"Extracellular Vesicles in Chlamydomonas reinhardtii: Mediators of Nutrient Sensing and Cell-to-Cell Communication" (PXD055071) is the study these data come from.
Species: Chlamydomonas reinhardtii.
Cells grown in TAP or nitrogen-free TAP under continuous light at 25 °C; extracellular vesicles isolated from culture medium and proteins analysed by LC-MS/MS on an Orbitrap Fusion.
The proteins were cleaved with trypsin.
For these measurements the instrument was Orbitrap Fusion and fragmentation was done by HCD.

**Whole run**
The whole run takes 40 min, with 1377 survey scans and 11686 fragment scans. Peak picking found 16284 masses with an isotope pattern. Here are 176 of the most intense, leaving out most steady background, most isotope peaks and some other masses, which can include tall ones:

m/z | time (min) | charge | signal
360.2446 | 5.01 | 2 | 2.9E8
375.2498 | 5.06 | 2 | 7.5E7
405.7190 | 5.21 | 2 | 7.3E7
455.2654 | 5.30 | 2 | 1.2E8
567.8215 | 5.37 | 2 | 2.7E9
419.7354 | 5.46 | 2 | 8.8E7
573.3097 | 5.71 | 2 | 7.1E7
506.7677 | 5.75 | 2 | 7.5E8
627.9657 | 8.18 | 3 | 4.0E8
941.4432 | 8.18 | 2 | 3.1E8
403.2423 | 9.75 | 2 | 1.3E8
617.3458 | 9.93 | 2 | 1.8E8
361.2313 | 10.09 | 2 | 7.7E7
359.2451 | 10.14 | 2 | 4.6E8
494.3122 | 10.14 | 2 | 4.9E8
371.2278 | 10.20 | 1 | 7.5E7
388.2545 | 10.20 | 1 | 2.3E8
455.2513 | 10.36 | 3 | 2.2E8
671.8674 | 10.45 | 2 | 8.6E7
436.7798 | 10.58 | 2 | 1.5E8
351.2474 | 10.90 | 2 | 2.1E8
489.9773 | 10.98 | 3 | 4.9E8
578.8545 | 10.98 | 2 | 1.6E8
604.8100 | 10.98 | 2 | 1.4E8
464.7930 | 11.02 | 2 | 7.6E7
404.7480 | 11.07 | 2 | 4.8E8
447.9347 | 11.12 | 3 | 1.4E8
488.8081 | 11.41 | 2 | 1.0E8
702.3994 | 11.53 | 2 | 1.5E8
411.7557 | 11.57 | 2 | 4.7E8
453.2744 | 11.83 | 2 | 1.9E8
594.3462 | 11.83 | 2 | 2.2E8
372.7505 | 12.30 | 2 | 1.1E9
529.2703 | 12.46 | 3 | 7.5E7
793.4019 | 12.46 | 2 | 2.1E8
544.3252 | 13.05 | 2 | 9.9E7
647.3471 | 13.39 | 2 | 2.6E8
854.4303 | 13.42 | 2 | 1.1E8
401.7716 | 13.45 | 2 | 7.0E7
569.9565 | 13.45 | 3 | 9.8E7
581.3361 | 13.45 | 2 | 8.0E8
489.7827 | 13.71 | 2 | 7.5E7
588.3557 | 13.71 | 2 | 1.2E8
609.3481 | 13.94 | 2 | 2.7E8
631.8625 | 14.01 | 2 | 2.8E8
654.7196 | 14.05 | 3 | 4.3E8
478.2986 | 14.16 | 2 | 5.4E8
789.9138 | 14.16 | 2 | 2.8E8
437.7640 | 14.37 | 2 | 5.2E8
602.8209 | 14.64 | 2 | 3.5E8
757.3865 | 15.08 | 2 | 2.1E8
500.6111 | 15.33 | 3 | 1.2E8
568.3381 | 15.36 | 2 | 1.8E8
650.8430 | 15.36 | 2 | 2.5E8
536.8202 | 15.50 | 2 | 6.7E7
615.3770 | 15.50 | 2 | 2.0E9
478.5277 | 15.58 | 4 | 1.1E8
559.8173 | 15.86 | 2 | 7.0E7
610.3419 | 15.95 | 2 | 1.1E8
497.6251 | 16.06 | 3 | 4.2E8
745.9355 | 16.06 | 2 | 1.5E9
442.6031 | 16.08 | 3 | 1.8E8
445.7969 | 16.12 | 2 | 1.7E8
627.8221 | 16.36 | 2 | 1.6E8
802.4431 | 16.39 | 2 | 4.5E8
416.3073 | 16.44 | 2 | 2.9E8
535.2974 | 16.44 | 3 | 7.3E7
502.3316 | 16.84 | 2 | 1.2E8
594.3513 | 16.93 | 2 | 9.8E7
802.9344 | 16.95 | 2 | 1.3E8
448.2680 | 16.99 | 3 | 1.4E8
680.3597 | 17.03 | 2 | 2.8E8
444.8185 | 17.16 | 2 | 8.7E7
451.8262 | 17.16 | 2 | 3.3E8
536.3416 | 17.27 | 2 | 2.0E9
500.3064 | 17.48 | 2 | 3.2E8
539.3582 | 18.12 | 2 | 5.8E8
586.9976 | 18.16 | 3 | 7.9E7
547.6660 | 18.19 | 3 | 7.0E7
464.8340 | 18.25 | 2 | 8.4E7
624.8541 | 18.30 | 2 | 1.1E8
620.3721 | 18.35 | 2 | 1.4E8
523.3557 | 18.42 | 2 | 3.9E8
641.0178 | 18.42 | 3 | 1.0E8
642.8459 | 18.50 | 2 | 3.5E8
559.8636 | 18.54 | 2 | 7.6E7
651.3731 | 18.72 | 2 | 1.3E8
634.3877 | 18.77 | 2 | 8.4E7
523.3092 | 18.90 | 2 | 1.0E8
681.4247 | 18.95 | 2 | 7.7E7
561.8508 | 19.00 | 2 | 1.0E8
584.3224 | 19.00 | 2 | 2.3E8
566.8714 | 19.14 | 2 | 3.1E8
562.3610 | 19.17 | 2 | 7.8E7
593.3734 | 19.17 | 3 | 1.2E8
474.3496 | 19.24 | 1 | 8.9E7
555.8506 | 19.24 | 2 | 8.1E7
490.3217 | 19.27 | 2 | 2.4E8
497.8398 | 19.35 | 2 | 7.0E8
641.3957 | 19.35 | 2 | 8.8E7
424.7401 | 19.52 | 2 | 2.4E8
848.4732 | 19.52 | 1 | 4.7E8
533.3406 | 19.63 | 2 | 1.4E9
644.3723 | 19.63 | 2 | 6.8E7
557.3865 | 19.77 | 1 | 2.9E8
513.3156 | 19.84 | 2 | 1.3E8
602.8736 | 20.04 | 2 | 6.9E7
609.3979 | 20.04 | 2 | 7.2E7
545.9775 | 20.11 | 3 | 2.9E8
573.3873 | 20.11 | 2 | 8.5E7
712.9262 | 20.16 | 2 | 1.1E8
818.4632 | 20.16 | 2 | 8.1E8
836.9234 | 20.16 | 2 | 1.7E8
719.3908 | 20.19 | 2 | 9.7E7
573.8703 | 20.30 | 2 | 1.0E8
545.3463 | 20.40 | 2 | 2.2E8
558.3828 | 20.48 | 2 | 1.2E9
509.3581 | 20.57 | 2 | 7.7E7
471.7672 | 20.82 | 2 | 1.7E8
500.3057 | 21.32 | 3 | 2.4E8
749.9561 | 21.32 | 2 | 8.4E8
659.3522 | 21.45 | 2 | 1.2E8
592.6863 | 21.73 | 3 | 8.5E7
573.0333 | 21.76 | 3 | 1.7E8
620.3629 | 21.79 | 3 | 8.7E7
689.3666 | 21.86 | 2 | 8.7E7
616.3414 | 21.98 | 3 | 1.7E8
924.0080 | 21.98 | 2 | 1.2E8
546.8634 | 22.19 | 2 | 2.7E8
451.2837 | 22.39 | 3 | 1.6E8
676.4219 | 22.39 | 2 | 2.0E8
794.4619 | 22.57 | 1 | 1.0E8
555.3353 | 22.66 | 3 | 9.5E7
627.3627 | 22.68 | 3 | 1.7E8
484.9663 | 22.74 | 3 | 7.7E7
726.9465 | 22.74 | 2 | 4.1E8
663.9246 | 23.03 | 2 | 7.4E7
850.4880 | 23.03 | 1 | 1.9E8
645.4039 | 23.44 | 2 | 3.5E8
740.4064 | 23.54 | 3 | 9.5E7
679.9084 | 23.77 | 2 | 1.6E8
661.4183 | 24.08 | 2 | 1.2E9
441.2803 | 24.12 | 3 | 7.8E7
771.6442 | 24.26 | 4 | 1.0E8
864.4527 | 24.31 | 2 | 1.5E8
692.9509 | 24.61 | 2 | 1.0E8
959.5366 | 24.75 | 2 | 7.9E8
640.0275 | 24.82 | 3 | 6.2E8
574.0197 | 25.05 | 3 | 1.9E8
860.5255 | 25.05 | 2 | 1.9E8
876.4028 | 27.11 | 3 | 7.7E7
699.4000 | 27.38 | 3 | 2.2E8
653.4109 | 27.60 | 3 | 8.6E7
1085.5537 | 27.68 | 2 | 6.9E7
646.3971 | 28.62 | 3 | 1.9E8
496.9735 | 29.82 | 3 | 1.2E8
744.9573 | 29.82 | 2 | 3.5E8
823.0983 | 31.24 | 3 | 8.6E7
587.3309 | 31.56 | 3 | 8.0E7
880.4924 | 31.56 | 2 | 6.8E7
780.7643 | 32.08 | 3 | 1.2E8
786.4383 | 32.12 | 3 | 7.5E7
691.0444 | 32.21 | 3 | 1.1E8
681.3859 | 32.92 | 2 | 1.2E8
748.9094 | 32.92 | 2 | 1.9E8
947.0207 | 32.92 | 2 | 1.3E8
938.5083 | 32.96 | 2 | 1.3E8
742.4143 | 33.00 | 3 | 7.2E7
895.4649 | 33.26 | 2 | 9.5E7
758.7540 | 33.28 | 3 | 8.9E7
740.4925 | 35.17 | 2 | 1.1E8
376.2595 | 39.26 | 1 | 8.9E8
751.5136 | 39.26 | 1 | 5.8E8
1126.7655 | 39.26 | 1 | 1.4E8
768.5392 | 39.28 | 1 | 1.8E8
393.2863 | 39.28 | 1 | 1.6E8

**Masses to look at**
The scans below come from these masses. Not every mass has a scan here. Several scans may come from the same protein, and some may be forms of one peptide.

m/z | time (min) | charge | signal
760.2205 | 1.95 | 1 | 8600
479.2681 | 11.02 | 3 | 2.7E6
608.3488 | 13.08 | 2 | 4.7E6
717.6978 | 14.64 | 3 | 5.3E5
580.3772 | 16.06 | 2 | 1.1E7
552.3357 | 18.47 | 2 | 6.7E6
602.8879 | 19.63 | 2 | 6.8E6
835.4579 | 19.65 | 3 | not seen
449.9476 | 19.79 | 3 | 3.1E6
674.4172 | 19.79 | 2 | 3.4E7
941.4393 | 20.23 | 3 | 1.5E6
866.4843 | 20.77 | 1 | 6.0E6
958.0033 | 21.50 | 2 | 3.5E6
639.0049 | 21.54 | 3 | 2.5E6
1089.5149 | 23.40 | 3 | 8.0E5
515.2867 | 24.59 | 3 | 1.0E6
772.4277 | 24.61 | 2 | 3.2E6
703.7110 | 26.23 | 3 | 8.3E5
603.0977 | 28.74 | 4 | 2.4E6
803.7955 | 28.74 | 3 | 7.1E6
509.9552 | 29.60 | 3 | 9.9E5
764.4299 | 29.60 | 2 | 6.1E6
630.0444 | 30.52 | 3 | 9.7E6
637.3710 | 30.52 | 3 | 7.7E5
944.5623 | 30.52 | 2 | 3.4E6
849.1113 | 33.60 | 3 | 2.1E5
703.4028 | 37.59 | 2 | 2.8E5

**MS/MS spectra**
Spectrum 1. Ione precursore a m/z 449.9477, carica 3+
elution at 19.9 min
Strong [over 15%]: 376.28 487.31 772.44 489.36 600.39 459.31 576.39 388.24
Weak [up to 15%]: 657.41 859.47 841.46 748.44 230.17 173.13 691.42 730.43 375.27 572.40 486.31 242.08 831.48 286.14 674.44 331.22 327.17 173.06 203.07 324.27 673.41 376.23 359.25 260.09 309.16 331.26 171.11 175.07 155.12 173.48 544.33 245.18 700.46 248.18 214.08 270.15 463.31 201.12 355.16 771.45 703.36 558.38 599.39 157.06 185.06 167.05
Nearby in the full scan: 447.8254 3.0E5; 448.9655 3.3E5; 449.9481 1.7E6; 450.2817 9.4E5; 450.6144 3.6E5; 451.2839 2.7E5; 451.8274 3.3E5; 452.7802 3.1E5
Sequence: [+229.1629]-TGVLGDSIK[+229.1629] - firm, 99%
Source protein: Large ribosomal subunit protein eL22 (CHLRE_07g357850v5, A8JI94)
Peak annotations:
376.28,y1
487.31,b3
772.44,b6
489.36,y2
600.39,b4
459.31,a3
576.39,y3
388.24,b2
657.41,b5
859.47,b7
841.46,b7-H2O
748.44,y5
230.17,cleaved tag
173.13,SI-CO internal
691.42,y4
730.43,y5-H2O
572.40,a4
242.08,GDS-H2O internal
831.48,a7
286.14,LGD internal
331.22,b1
173.06,GD internal
203.07,DS internal
673.41,y4-H2O
359.25,y1-NH3
260.09,GDS internal
171.11,LG internal
175.07,DS-CO internal
245.18,y2++
201.12,SI internal
558.38,y3-H2O
185.06,DS-H2O internal

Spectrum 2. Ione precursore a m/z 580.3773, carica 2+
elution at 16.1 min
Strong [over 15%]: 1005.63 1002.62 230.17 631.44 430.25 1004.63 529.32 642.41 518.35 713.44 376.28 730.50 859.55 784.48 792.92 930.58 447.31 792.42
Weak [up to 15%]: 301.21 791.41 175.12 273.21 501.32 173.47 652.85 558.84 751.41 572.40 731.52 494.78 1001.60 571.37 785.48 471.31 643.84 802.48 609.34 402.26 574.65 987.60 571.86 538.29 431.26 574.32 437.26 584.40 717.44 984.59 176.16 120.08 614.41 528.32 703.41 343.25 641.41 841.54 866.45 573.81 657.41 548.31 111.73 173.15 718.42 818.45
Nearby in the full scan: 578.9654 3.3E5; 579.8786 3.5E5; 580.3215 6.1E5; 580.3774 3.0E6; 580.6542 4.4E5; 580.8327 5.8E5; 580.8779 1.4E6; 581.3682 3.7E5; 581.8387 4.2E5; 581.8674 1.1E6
Sequence: [+229.1629]-AEVLAAK[+229.1629] - good, 90%
Source protein: Large ribosomal subunit protein uL15/eL18 domain-containing protein (CHLRE_14g612450v5, A0A2K3CXF2)
Peak annotations:
230.17,cleaved tag
631.44,y4
430.25,b2
529.32,b3
642.41,b4
518.35,y3
713.44,b5
376.28,y1
730.50,y5
859.55,y6
784.48,b6
447.31,y2
301.21,b1
273.21,a1
501.32,a3
571.37,precursor-H2O++
402.26,a2
614.41,y4-NH3
841.54,y6-H2O

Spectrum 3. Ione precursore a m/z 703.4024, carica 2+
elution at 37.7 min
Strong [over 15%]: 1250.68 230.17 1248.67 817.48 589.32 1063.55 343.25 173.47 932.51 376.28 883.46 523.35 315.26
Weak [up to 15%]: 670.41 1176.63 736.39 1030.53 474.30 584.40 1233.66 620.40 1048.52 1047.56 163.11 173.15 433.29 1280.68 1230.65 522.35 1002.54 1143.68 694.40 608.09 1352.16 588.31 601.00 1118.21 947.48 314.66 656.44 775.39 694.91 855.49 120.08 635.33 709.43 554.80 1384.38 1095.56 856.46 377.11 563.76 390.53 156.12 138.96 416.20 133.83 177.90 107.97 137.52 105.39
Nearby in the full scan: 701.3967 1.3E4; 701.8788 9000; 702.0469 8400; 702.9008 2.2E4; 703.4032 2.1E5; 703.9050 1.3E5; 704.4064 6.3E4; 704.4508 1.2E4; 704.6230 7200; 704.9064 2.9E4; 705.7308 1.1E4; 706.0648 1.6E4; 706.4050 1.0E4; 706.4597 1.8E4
Sequence: [+229.1629]-IMDFFFK[+229.1629] - firm, 99%
Source protein: Intraflagellar transport protein component IFT52 (Q944U2)
Peak annotations:
230.17,cleaved tag
817.48,y4
589.32,b3
1063.55,y6
343.25,b1
932.51,y5
376.28,y1
883.46,b5
523.35,y2
315.26,a1
670.41,y3
736.39,b4
1030.53,b6
474.30,b2
694.40,precursor-H2O++
120.08,imm. F

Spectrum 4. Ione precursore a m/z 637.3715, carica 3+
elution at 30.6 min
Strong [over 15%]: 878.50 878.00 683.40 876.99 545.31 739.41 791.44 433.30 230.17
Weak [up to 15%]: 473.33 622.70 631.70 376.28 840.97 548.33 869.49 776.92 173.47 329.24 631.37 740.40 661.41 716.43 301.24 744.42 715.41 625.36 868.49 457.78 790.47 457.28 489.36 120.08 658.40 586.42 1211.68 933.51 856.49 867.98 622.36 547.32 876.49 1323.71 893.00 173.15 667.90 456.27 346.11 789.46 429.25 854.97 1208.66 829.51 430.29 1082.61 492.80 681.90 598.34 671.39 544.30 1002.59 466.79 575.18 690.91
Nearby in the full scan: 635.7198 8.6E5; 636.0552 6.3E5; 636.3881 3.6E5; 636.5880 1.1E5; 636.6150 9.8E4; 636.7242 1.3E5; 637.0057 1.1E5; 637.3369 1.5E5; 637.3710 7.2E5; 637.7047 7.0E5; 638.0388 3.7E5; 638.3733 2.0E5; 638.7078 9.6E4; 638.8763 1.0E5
Sequence: none found

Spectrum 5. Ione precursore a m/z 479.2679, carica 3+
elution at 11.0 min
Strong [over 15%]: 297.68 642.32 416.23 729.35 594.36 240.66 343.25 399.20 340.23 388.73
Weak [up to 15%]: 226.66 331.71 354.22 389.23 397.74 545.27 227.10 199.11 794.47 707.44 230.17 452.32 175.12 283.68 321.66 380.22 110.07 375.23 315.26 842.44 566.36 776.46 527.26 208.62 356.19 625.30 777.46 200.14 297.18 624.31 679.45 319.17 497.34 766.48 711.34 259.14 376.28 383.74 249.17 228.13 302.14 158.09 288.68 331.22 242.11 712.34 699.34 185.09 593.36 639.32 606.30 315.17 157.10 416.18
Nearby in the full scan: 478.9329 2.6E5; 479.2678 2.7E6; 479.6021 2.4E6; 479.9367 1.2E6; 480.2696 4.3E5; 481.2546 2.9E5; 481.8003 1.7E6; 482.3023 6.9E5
Sequence: [+229.1629]-LHNLSPEPGSR - firm, 99%
Source protein: Large ribosomal subunit protein uL15/eL18 domain-containing protein (CHLRE_14g612450v5, A0A2K3CXF2)
Peak annotations:
297.68,b3++
642.32,y6
416.23,y4
729.35,y7
594.36,b3
240.66,b2++
343.25,b1
399.20,y4-NH3
388.73,b5-H2O++
354.22,b4++
389.23,b5-NH3++
397.74,b5++
545.27,y5
227.10,PE internal
199.11,PE-CO internal
794.47,b5
707.44,b4
230.17,cleaved tag
452.32,a2
175.12,y1
321.66,y6++
110.07,imm. H
315.26,a1
842.44,y8
566.36,a3
776.46,b5-H2O
527.26,y5-H2O
208.62,y4++
625.30,y6-NH3
200.14,NL-CO internal
624.31,y6-H2O
679.45,a4
319.17,y3
766.48,a5
711.34,y7-H2O
228.13,NL internal
302.14,y3-NH3
158.09,y1-NH3
288.68,b3-H2O++
242.11,PGS internal
185.09,SP internal
315.17,NLS internal
157.10,SP-CO internal

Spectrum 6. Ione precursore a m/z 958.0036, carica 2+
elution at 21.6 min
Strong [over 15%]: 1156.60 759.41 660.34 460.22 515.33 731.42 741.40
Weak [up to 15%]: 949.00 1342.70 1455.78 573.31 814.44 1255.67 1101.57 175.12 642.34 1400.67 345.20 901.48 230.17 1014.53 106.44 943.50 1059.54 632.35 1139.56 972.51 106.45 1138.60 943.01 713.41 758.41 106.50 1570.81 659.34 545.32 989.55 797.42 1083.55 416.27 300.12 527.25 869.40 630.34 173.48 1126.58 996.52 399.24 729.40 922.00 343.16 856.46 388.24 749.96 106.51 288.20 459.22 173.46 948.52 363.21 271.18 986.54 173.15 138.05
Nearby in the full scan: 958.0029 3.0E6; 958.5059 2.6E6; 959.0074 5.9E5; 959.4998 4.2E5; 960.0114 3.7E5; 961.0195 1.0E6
Sequence: [+229.1629]-DDLSVPSASPSDVQIR - firm, 99%
Source protein: Pherophorin domain-containing protein (CHLRE_02g077550v5, A8IA98)
Peak annotations:
1156.60,y11
759.41,b5
660.34,b4
460.22,b2
515.33,y4
731.42,a5
741.40,b5-H2O
949.00,precursor-H2O++
1342.70,y13
1455.78,y14
573.31,b3
814.44,y7
1255.67,y12
1101.57,b9
175.12,y1
1400.67,b12
345.20,b1
901.48,y8
230.17,cleaved tag
1014.53,b8
943.50,b7
1059.54,y10
632.35,a4
1139.56,y11-NH3
972.51,y9
1138.60,y11-H2O
1570.81,y15
545.32,a3
797.42,y7-NH3
1083.55,b9-H2O
416.27,y3
300.12,PSD internal
527.25,PSDVQ internal
996.52,b8-H2O
399.24,y3-NH3
343.16,DVQ internal
856.46,b6
288.20,y2
271.18,y2-NH3
986.54,a8

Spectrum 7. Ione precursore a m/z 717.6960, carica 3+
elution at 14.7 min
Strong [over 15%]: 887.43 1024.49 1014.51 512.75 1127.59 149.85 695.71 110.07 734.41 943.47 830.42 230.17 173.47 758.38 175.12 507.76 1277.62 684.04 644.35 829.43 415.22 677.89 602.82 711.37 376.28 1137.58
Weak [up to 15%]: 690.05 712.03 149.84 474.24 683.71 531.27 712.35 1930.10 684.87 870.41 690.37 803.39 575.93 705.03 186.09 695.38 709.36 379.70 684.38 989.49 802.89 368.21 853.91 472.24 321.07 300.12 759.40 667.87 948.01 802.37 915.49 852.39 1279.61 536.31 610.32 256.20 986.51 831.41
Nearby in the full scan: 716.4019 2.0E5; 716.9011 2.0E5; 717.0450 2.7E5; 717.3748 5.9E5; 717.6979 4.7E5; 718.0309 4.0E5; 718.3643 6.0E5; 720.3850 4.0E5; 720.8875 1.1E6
Sequence: [+229.1629]-EDGINANALHGGLNQNER - firm, 99%
Source protein: RNA helicase (CHLRE_03g158750v5, A0A2K3DW82)
Peak annotations:
887.43,y8
1024.49,y9
1014.51,b8
512.75,y9++
1127.59,b9
110.07,imm. H
943.47,b7
830.42,y7
230.17,cleaved tag
758.38,b5
175.12,y1
644.35,b4
829.43,b6
1137.58,y10
712.03,precursor-NH3+++
474.24,b2
531.27,b3
870.41,y8-NH3
186.09,NA internal
986.51,a8

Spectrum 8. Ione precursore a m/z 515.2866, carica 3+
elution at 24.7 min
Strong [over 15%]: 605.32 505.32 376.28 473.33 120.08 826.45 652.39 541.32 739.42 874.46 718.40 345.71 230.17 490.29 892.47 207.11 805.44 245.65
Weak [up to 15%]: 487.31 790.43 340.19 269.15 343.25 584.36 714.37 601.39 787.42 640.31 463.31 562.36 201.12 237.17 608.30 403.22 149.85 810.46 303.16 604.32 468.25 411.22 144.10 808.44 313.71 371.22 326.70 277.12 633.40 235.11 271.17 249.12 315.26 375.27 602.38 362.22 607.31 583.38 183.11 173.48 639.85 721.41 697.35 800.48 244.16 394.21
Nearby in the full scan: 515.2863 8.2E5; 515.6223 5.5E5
Sequence: [+229.1629]-IM[+15.9949]DISSFEK[+229.1629] - firm, 99%
Source protein: Large ribosomal subunit protein eL22 (CHLRE_07g357850v5, A8JI94)
Peak annotations:
605.32,b3
505.32,y2
376.28,y1
120.08,imm. F
826.45,y5
652.39,y3
541.32,b3-CH4SO
739.42,y4
874.46,b6-H2O
718.40,b4
230.17,cleaved tag
490.29,b2
892.47,b6
207.11,SF-CO internal
805.44,b5
487.31,y2-H2O
343.25,b1
787.42,b5-H2O
201.12,IS internal
808.44,y5-H2O
326.70,y3++
277.12,FE internal
235.11,SF internal
249.12,FE-CO internal
315.26,a1
183.11,IS-H2O internal
721.41,y4-H2O
244.16,y2-H2O++

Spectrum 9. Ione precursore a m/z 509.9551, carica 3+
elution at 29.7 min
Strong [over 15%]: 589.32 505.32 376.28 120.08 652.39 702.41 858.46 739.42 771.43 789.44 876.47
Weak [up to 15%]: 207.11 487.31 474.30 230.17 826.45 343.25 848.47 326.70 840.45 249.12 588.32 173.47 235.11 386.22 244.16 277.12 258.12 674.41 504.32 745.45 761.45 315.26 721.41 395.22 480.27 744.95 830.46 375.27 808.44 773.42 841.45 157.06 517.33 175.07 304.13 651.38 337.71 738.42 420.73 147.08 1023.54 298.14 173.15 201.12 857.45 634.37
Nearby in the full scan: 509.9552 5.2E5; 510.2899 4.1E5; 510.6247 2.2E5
Against scan 8, this peptide measures about 15.99 Da lighter. The peaks in common include scan 8's b1, y1, y2, y3, y3++, y4 and y5. Shifted by that mass: scan 8's b2 to 474.30, b3 to 589.32, b4 to 702.41, b5 to 789.44, b6 to 876.47.
Sequence: [+229.1629]-IMDISSFEK[+229.1629] - firm, 99%
Source protein: Large ribosomal subunit protein eL22 (CHLRE_07g357850v5, A8JI94)
Peak annotations:
589.32,b3
505.32,y2
376.28,y1
120.08,imm. F
652.39,y3
702.41,b4
858.46,b6-H2O
739.42,y4
771.43,b5-H2O
789.44,b5
876.47,b6
207.11,SF-CO internal
487.31,y2-H2O
474.30,b2
230.17,cleaved tag
826.45,y5
343.25,b1
848.47,a6
326.70,y3++
249.12,FE-CO internal
235.11,SF internal
244.16,y2-H2O++
277.12,FE internal
674.41,a4
761.45,a5
315.26,a1
721.41,y4-H2O
808.44,y5-H2O
157.06,SS-H2O internal
175.07,SS internal
147.08,SS-CO internal
1023.54,b7
201.12,IS internal
634.37,y3-H2O

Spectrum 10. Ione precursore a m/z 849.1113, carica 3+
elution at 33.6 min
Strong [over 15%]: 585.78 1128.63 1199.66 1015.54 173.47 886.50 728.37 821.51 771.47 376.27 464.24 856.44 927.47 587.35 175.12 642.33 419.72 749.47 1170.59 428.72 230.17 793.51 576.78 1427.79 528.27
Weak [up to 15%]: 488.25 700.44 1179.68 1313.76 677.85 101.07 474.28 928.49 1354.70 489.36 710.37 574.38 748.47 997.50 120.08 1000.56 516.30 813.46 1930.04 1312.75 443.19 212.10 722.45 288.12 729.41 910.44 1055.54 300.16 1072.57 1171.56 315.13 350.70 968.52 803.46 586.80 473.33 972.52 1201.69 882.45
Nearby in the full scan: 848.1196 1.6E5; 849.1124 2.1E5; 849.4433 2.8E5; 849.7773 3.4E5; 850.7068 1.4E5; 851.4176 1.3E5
Sequence: no confident match

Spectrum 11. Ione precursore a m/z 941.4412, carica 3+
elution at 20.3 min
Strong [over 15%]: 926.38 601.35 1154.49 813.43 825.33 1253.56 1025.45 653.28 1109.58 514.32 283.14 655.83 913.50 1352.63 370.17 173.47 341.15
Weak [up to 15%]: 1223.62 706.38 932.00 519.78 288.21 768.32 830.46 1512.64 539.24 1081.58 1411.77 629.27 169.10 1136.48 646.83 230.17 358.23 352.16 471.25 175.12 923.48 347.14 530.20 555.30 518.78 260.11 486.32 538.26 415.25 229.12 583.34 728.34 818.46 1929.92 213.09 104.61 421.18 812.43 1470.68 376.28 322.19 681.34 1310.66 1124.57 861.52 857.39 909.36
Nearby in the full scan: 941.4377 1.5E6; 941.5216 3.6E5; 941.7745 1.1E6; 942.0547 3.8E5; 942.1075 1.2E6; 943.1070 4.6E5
Sequence: [+229.1629]-QGVSPDQPANSC[+57.0215]VVEVTGDNGC[+57.0215]FR - firm, 99%
Source protein: Pherophorin domain-containing protein (CHLRE_02g077550v5, A8IA98)
Peak annotations:
926.38,y8
601.35,b4
1154.49,y10
813.43,b6
825.33,y7
1253.56,y11
1025.45,y9
653.28,y5
1109.58,b9
514.32,b3
283.14,PAN internal
1352.63,y12
370.17,PANS internal
341.15,PDQ internal
1223.62,b10
768.32,y6
539.24,y4
1081.58,a9
629.27,PANSC[+57.0215]V internal
169.10,PA internal
1136.48,y10-H2O
230.17,cleaved tag
358.23,b1
175.12,y1
923.48,b7-H2O
347.14,SC[+57.0215]V internal
530.20,PANSC[+57.0215] internal
260.11,C[+57.0215]V internal
486.32,a3
415.25,b2
229.12,VE internal
583.34,b4-H2O
213.09,PD internal
1470.68,b12
322.19,y2
1310.66,b11
909.36,y8-NH3

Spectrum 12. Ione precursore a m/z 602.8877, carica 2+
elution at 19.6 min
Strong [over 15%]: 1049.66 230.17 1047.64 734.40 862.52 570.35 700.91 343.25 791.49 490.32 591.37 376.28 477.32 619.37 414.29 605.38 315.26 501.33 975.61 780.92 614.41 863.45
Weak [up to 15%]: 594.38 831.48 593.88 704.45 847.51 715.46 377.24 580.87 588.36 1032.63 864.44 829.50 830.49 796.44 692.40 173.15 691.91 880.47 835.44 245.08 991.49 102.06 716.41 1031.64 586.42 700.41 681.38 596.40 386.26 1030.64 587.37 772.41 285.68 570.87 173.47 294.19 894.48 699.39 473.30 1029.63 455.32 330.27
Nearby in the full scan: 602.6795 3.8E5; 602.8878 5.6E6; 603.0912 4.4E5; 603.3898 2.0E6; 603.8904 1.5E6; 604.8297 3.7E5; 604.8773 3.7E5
Sequence: [+229.1629]-LASLTNK[+229.1629] - firm, 99%
Source protein: Intraflagellar transport protein component IFT52 (Q944U2)
Peak annotations:
230.17,cleaved tag
862.52,y6
343.25,b1
791.49,y5
490.32,y2
591.37,y3
376.28,y1
414.29,b2
315.26,a1
501.33,b3
614.41,b4
594.38,precursor-NH3++
593.88,precursor-H2O++
704.45,y4
715.46,b5
829.50,b6
586.42,a4
596.40,b4-H2O
473.30,y2-NH3

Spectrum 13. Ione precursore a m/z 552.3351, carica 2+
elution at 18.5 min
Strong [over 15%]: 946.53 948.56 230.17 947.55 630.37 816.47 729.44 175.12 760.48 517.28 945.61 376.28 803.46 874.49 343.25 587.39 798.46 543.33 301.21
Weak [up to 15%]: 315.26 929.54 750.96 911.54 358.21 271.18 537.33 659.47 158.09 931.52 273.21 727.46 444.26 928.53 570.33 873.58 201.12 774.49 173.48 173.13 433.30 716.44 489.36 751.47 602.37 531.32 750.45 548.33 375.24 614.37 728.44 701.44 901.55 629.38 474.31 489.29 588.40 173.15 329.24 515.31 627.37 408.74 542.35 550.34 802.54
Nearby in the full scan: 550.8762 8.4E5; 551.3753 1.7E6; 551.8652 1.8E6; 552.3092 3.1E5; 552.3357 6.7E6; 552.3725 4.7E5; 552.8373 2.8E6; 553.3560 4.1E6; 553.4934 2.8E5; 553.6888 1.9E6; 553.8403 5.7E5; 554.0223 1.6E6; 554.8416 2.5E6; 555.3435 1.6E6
Sequence: [+229.1629]-ASELVSLR - firm, 99%
Source protein: Aminotransferase class I/classII large domain-containing protein (CHLRE_10g451950v5, A8HZZ4)
Peak annotations:
230.17,cleaved tag
630.37,b4
816.47,b6
729.44,b5
175.12,y1
517.28,b3
803.46,y7
587.39,y5
798.46,b6-H2O
543.33,precursor-H2O++
301.21,b1
911.54,b7-H2O
358.21,y3-NH3
271.18,y2-NH3
158.09,y1-NH3
273.21,a1
716.44,y6
602.37,a4
375.24,y3
701.44,a5
474.31,y4
489.29,a3

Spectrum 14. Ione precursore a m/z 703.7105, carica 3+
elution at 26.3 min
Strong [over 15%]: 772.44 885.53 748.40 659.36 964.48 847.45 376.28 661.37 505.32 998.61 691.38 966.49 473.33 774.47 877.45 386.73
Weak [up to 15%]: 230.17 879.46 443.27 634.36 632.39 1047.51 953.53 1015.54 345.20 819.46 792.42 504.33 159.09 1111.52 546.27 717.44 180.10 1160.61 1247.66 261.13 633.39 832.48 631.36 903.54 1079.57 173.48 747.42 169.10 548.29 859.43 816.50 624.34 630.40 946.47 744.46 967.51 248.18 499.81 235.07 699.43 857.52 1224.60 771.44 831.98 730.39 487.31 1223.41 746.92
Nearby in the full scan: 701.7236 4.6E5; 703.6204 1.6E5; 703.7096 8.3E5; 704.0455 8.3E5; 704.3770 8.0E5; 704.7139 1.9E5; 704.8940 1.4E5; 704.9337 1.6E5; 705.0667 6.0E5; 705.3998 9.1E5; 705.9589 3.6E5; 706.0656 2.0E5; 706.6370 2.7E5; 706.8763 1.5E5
Sequence: [+229.1629]-N[+0.9840]GGSILILM[+15.9949]SEGGEEK[+229.1629] - firm, 98%
Source protein: Intraflagellar transport protein component IFT52 (Q944U2)
Peak annotations:
772.44,b6
885.53,b7
748.40,y5
659.36,b5
964.48,y7
376.28,y1
505.32,y2
998.61,b8
691.38,y4
877.45,y6
230.17,cleaved tag
634.36,y3
1047.51,y8-CH4SO
345.20,b1
1111.52,y8
546.27,b4
1160.61,y9-CH4SO
261.13,LM[+15.9949] internal
631.36,a5
859.43,y6-H2O
946.47,y7-H2O
235.07,M[+15.9949]S internal
1224.60,y9
730.39,y5-H2O
487.31,y2-H2O

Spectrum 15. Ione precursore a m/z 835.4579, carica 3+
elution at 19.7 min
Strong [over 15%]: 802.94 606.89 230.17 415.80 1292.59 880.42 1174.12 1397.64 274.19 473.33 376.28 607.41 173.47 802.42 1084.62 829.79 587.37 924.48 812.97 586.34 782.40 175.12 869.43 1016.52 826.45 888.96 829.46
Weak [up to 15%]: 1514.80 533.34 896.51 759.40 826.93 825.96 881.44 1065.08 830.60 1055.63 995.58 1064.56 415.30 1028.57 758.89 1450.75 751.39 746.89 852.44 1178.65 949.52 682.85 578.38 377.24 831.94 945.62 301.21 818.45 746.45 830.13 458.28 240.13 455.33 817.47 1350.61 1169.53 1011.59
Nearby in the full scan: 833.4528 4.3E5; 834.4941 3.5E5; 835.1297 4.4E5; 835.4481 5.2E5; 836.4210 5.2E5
Sequence: [+229.1629]-FTEGSEPAEDGPIDK[+229.1629]PK[+229.1629] - firm, 99%
Source protein: Glycylpeptide N-tetradecanoyltransferase (CHLRE_06g251100v5, A0A2K3DM01)
Peak annotations:
606.89,y7++
230.17,cleaved tag
415.80,y3++
1292.59,b10
880.42,b6
473.33,y2
376.28,y1
829.79,precursor-NH3+++
812.97,y11++
1016.52,b15++
829.46,precursor-H2O+++
830.60,y3
1064.56,y16++
751.39,b5
949.52,y14++
578.38,y6++
377.24,b1
945.62,y4

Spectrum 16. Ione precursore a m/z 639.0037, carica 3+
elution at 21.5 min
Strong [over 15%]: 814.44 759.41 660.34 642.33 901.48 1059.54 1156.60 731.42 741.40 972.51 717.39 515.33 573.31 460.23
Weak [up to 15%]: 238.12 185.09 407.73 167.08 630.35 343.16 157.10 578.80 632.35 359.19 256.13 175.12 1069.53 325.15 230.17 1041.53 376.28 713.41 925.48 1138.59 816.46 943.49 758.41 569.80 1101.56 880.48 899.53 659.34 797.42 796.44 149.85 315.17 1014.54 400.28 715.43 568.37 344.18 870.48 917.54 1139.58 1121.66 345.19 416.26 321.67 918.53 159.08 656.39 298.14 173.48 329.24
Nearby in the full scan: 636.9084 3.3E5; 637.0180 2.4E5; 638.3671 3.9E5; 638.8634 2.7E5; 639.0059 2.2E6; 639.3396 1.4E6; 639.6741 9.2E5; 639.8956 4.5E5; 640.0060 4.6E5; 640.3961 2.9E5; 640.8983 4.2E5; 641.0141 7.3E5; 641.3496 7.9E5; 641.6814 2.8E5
Same neutral mass as scan 6, in a different charge state and at about the same time. Recurring here: that scan's y1, y3, y4, y7, y8, y9, y10 and y11.
Sequence: [+229.1629]-DDLSVPSASPSDVQIR - firm, 99%
Source protein: Pherophorin domain-containing protein (CHLRE_02g077550v5, A8IA98)
Peak annotations:
814.44,y7
759.41,b5
660.34,b4
642.33,b4-H2O
901.48,y8
1059.54,y10
1156.60,y11
731.42,a5
741.40,b5-H2O
972.51,y9
717.39,y6
515.33,y4
573.31,b3
460.23,b2
238.12,PSA-H2O internal
185.09,PS internal
407.73,y7++
167.08,PS-H2O internal
630.35,y5
343.16,DVQ internal
157.10,PS-CO internal
578.80,y11++
632.35,a4
256.13,PSA internal
175.12,y1
230.17,cleaved tag
1041.53,y10-H2O
925.48,b7-H2O
1138.59,y11-H2O
943.49,b7
569.80,y11-H2O++
1101.56,b9
797.42,y7-NH3
796.44,y7-H2O
1014.54,b8
1139.58,y11-NH3
345.19,b1
416.26,y3
159.08,SA internal

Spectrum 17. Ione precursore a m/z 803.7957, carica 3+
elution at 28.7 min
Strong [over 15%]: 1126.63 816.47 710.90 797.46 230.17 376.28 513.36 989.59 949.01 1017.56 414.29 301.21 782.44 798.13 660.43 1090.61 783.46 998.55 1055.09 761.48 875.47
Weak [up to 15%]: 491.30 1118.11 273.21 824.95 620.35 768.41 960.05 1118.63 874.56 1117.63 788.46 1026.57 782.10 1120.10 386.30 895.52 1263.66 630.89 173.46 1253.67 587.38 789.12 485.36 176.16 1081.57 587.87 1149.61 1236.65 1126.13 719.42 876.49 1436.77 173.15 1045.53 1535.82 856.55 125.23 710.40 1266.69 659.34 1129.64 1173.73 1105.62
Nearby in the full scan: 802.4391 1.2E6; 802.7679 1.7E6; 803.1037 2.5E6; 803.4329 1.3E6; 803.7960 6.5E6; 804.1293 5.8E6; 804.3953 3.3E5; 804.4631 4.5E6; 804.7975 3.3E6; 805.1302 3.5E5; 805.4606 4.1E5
Sequence: [+229.1629]-ALVFTIDC[+57.0215]SK[+229.1629]PVEDK[+229.1629] - firm, 99%
Source protein: Large ribosomal subunit protein eL22 (CHLRE_07g357850v5, A8JI94)
Peak annotations:
816.47,y5
710.90,y8++
797.46,b10++
230.17,cleaved tag
376.28,y1
513.36,b3
989.59,b7
949.01,y12++
1017.56,b14++
414.29,b2
301.21,b1
798.13,precursor-NH3+++
660.43,b4
998.55,y13++
1055.09,y14++
761.48,b5
875.47,y11++
491.30,y2
273.21,a1
824.95,y10++
620.35,y3
768.41,y9++
960.05,b13++
874.56,b6
788.46,b10-H2O++
386.30,a2
895.52,b12++
630.89,y7++
485.36,a3
1149.61,b8
1236.65,b9
719.42,y4
1535.82,y9
856.55,b6-H2O
1173.73,y6

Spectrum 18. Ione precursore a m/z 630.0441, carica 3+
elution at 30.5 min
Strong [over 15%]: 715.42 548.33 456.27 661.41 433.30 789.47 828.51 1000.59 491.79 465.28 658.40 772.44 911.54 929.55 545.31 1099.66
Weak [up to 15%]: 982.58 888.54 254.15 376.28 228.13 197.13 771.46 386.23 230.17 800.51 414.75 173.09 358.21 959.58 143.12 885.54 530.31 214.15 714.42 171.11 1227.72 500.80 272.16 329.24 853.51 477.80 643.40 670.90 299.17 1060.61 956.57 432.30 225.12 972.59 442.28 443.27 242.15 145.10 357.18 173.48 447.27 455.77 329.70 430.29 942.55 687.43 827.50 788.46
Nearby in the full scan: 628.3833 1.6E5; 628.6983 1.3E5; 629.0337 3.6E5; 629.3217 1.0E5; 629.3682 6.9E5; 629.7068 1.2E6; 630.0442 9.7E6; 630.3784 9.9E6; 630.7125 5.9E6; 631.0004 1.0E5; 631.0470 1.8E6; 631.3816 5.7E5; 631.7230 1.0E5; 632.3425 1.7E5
Sequence: [+229.1629]-VTDLGITAVQLDGK[+229.1629] - firm, 99%
Source protein: Pherophorin domain-containing protein (CHLRE_02g077550v5, A8IA98)
Peak annotations:
715.42,b5
548.33,y3
661.41,y4
433.30,y2
789.47,y5
828.51,b6
1000.59,b8
658.40,b4
772.44,y5-NH3
911.54,b7-H2O
929.55,b7
545.31,b3
1099.66,b9
982.58,b8-H2O
888.54,y6
254.15,GIT-H2O internal
376.28,y1
228.13,VQ internal
771.46,y5-H2O
386.23,y5-H2O++
230.17,cleaved tag
800.51,a6
173.09,TA internal
959.58,y7
143.12,LG-CO internal
530.31,y3-H2O
214.15,QL-CO internal
171.11,LG internal
1227.72,b10
272.16,GIT internal
329.24,b1
643.40,y4-H2O
299.17,AVQ internal
1060.61,y8
972.59,a8
242.15,QL internal
145.10,TA-CO internal
357.18,QLD internal
430.29,b2
942.55,y7-NH3
687.43,a5

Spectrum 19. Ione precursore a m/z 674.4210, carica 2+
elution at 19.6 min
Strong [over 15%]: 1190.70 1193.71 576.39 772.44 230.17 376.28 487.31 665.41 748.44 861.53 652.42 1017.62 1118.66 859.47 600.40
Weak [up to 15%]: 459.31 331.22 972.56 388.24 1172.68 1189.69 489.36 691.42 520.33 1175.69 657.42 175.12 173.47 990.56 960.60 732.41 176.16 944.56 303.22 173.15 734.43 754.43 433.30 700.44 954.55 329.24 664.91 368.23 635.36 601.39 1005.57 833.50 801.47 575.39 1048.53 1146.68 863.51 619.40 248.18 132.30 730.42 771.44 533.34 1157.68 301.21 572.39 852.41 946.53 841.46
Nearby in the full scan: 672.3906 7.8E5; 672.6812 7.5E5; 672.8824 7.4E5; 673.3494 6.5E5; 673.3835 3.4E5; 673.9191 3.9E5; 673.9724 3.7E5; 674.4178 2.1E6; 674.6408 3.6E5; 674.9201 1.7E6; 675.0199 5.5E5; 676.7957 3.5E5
Same neutral mass as scan 1, in a different charge state and at about the same time. Shared peaks include scan 1's b5, b6, b7, y1, y2, y3, y4 and y5.
Sequence: [+229.1629]-TGVLGDSIK[+229.1629] - good, 90%
Source protein: Large ribosomal subunit protein eL22 (CHLRE_07g357850v5, A8JI94)
Peak annotations:
576.39,y3
772.44,b6
230.17,cleaved tag
376.28,y1
487.31,b3
665.41,precursor-H2O++
748.44,y5
861.53,y6
1017.62,y8
859.47,b7
600.40,b4
459.31,a3
331.22,b1
972.56,b8
388.24,b2
489.36,y2
691.42,y4
657.42,b5
960.60,y7
944.56,a8
303.22,a1
754.43,b6-H2O
954.55,b8-H2O
572.39,a4
841.46,b7-H2O

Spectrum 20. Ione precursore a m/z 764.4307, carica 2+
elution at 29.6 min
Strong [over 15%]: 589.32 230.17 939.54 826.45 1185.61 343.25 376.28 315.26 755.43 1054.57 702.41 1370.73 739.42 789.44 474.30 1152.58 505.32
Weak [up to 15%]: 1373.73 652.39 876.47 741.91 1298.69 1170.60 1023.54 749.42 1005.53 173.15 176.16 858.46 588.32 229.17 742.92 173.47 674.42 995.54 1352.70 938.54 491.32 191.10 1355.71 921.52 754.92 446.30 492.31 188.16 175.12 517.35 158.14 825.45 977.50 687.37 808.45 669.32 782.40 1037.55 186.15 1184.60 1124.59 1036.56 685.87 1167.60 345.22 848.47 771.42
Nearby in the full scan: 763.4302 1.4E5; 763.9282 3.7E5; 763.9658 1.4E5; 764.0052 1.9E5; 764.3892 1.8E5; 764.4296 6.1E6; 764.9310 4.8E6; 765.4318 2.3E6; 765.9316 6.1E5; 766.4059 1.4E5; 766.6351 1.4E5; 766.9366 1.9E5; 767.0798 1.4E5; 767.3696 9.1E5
The same neutral mass as scan 9, at another charge and at about the same time. Shared peaks include that scan's b5, b6, b7, y1, y2, y3, y4 and y5.
Sequence: [+229.1629]-IMDISSFEK[+229.1629] - firm, 99%
Source protein: Large ribosomal subunit protein eL22 (CHLRE_07g357850v5, A8JI94)
Peak annotations:
589.32,b3
230.17,cleaved tag
939.54,y6
826.45,y5
1185.61,y8
343.25,b1
376.28,y1
315.26,a1
755.43,precursor-H2O++
1054.57,y7
702.41,b4
739.42,y4
789.44,b5
474.30,b2
1152.58,b8
505.32,y2
652.39,y3
876.47,b6
1023.54,b7
1005.53,b7-H2O
858.46,b6-H2O
674.42,a4
995.54,a7
921.52,y6-H2O
446.30,a2
1037.55,y7-NH3
1124.59,a8
1036.56,y7-H2O
1167.60,y8-H2O
848.47,a6
771.42,b5-H2O

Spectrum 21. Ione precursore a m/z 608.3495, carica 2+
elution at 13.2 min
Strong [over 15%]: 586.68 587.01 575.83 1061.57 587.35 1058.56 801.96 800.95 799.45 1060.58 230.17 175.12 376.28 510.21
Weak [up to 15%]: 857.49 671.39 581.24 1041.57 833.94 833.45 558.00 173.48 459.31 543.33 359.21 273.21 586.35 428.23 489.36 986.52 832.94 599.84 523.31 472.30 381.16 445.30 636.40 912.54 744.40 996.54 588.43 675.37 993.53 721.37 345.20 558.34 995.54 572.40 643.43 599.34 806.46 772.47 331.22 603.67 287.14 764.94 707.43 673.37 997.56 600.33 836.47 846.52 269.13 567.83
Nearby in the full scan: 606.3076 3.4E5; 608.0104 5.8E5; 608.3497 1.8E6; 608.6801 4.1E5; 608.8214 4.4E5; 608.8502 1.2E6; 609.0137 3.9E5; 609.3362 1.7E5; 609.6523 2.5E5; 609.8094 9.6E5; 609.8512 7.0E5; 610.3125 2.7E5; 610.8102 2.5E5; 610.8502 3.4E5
Sequence: [+229.1629]-ELAQQIER - firm, 99%
Source protein: RNA helicase (CHLRE_03g158750v5, A0A2K3DW82)
Peak annotations:
799.45,b5
230.17,cleaved tag
175.12,y1
857.49,y7
671.39,b4
543.33,b3
359.21,b1
599.84,precursor-NH3++
472.30,b2
912.54,b6
744.40,y6
599.34,precursor-H2O++
331.22,a1
287.14,y2-NH3

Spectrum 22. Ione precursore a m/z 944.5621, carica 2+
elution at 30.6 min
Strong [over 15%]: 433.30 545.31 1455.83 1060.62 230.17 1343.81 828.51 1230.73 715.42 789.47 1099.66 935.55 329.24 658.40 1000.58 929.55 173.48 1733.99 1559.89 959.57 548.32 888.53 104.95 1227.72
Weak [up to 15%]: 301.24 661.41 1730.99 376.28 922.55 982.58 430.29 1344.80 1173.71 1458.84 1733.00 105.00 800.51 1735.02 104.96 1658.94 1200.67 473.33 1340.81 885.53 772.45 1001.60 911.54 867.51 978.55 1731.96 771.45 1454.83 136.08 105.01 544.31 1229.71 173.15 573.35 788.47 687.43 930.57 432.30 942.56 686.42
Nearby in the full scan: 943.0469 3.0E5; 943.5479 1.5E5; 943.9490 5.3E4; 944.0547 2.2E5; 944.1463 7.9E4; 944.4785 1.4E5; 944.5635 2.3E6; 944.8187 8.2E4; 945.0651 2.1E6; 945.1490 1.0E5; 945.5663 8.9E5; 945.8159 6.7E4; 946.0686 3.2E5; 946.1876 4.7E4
The same neutral mass as scan 18, in a different charge state and at about the same time. The peaks in common include scan 18's y1, y2, y3, y4, y5, y6, y7 and y8.
Sequence: [+229.1629]-VTDLGITAVQLDGK[+229.1629] - firm, 99%
Source protein: Pherophorin domain-containing protein (CHLRE_02g077550v5, A8IA98)
Peak annotations:
433.30,y2
545.31,b3
1455.83,b12
1060.62,y8
230.17,cleaved tag
1343.81,y11
828.51,b6
1230.73,y10
715.42,b5
789.47,y5
1099.66,b9
935.55,precursor-H2O++
329.24,b1
658.40,b4
1000.58,b8
929.55,b7
1559.89,y13
959.57,y7
548.32,y3
888.53,y6
1227.72,b10
301.24,a1
661.41,y4
376.28,y1
982.58,b8-H2O
430.29,b2
1173.71,y9
1458.84,y12
800.51,a6
1340.81,b11
772.45,y5-NH3
911.54,b7-H2O
771.45,y5-H2O
687.43,a5

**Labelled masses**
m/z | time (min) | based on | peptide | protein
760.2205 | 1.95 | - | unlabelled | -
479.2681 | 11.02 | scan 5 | [+229.1629]-LHNLSPEPGSR | Large ribosomal subunit protein uL15/eL18 domain-containing protein (A0A2K3CXF2)
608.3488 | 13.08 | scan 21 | [+229.1629]-ELAQQIER | RNA helicase (A0A2K3DW82)
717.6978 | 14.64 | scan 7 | [+229.1629]-EDGINANALHGGLNQNER | RNA helicase (A0A2K3DW82)
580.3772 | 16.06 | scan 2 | [+229.1629]-AEVLAAK[+229.1629] | Large ribosomal subunit protein uL15/eL18 domain-containing protein (A0A2K3CXF2)
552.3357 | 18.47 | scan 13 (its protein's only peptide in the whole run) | [+229.1629]-ASELVSLR | Aminotransferase class I/classII large domain-containing protein (A8HZZ4) (rests on one peptide)
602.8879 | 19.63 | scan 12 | [+229.1629]-LASLTNK[+229.1629] | Intraflagellar transport protein component IFT52 (Q944U2)
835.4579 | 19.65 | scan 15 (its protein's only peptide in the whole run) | [+229.1629]-FTEGSEPAEDGPIDK[+229.1629]PK[+229.1629] | Glycylpeptide N-tetradecanoyltransferase (A0A2K3DM01) (rests on one peptide)
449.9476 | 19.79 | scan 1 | [+229.1629]-TGVLGDSIK[+229.1629] | Large ribosomal subunit protein eL22 (A8JI94)
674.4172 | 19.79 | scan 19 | [+229.1629]-TGVLGDSIK[+229.1629] | Large ribosomal subunit protein eL22 (A8JI94)
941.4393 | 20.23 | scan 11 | [+229.1629]-QGVSPDQPANSC[+57.0215]VVEVTGDNGC[+57.0215]FR | Pherophorin domain-containing protein (A8IA98)
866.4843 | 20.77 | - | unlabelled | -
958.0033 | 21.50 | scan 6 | [+229.1629]-DDLSVPSASPSDVQIR | Pherophorin domain-containing protein (A8IA98)
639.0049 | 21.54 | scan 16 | [+229.1629]-DDLSVPSASPSDVQIR | Pherophorin domain-containing protein (A8IA98)
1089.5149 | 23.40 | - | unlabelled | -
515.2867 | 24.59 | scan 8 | [+229.1629]-IM[+15.9949]DISSFEK[+229.1629] | Large ribosomal subunit protein eL22 (A8JI94)
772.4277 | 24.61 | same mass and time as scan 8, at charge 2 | [+229.1629]-IM[+15.9949]DISSFEK[+229.1629] | Large ribosomal subunit protein eL22 (A8JI94)
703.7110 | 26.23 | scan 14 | [+229.1629]-N[+0.9840]GGSILILM[+15.9949]SEGGEEK[+229.1629] | Intraflagellar transport protein component IFT52 (Q944U2)
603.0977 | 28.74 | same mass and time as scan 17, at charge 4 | [+229.1629]-ALVFTIDC[+57.0215]SK[+229.1629]PVEDK[+229.1629] | Large ribosomal subunit protein eL22 (A8JI94)
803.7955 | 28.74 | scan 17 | [+229.1629]-ALVFTIDC[+57.0215]SK[+229.1629]PVEDK[+229.1629] | Large ribosomal subunit protein eL22 (A8JI94)
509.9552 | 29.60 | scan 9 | [+229.1629]-IMDISSFEK[+229.1629] | Large ribosomal subunit protein eL22 (A8JI94)
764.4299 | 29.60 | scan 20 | [+229.1629]-IMDISSFEK[+229.1629] | Large ribosomal subunit protein eL22 (A8JI94)
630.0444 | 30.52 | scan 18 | [+229.1629]-VTDLGITAVQLDGK[+229.1629] | Pherophorin domain-containing protein (A8IA98)
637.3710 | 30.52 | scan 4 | unlabelled | -
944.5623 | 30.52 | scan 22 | [+229.1629]-VTDLGITAVQLDGK[+229.1629] | Pherophorin domain-containing protein (A8IA98)
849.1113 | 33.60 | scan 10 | unlabelled | -
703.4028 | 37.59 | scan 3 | [+229.1629]-IMDFFFK[+229.1629] | Intraflagellar transport protein component IFT52 (Q944U2)

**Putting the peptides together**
- Scans 1, 8, 9, 17, 19 and 20: 3 peptides of Large ribosomal subunit protein eL22 (CHLRE_07g357850v5, A8JI94). These scans cover residues 18-41 and 53-61 of its 127 residues.
- Scans 2 and 5: 2 peptides of Large ribosomal subunit protein uL15/eL18 domain-containing protein (CHLRE_14g612450v5, A0A2K3CXF2). These scans cover residues 34-44 and 182-188 of its 246 residues.
- Scans 3, 12 and 14: 3 peptides of Intraflagellar transport protein component IFT52 (Q944U2). These scans cover residues 82-97, 240-246 and 376-382 of its 454 residues.
- Scans 6, 11, 16, 18 and 22: 3 peptides of Pherophorin domain-containing protein (CHLRE_02g077550v5, A8IA98). These scans cover residues 291-304, 690-713 and 795-810 of its 825 residues.
- Scans 7 and 21: 2 peptides of RNA helicase (CHLRE_03g158750v5, A0A2K3DW82). These scans cover residues 205-212 and 397-414 of its 570 residues.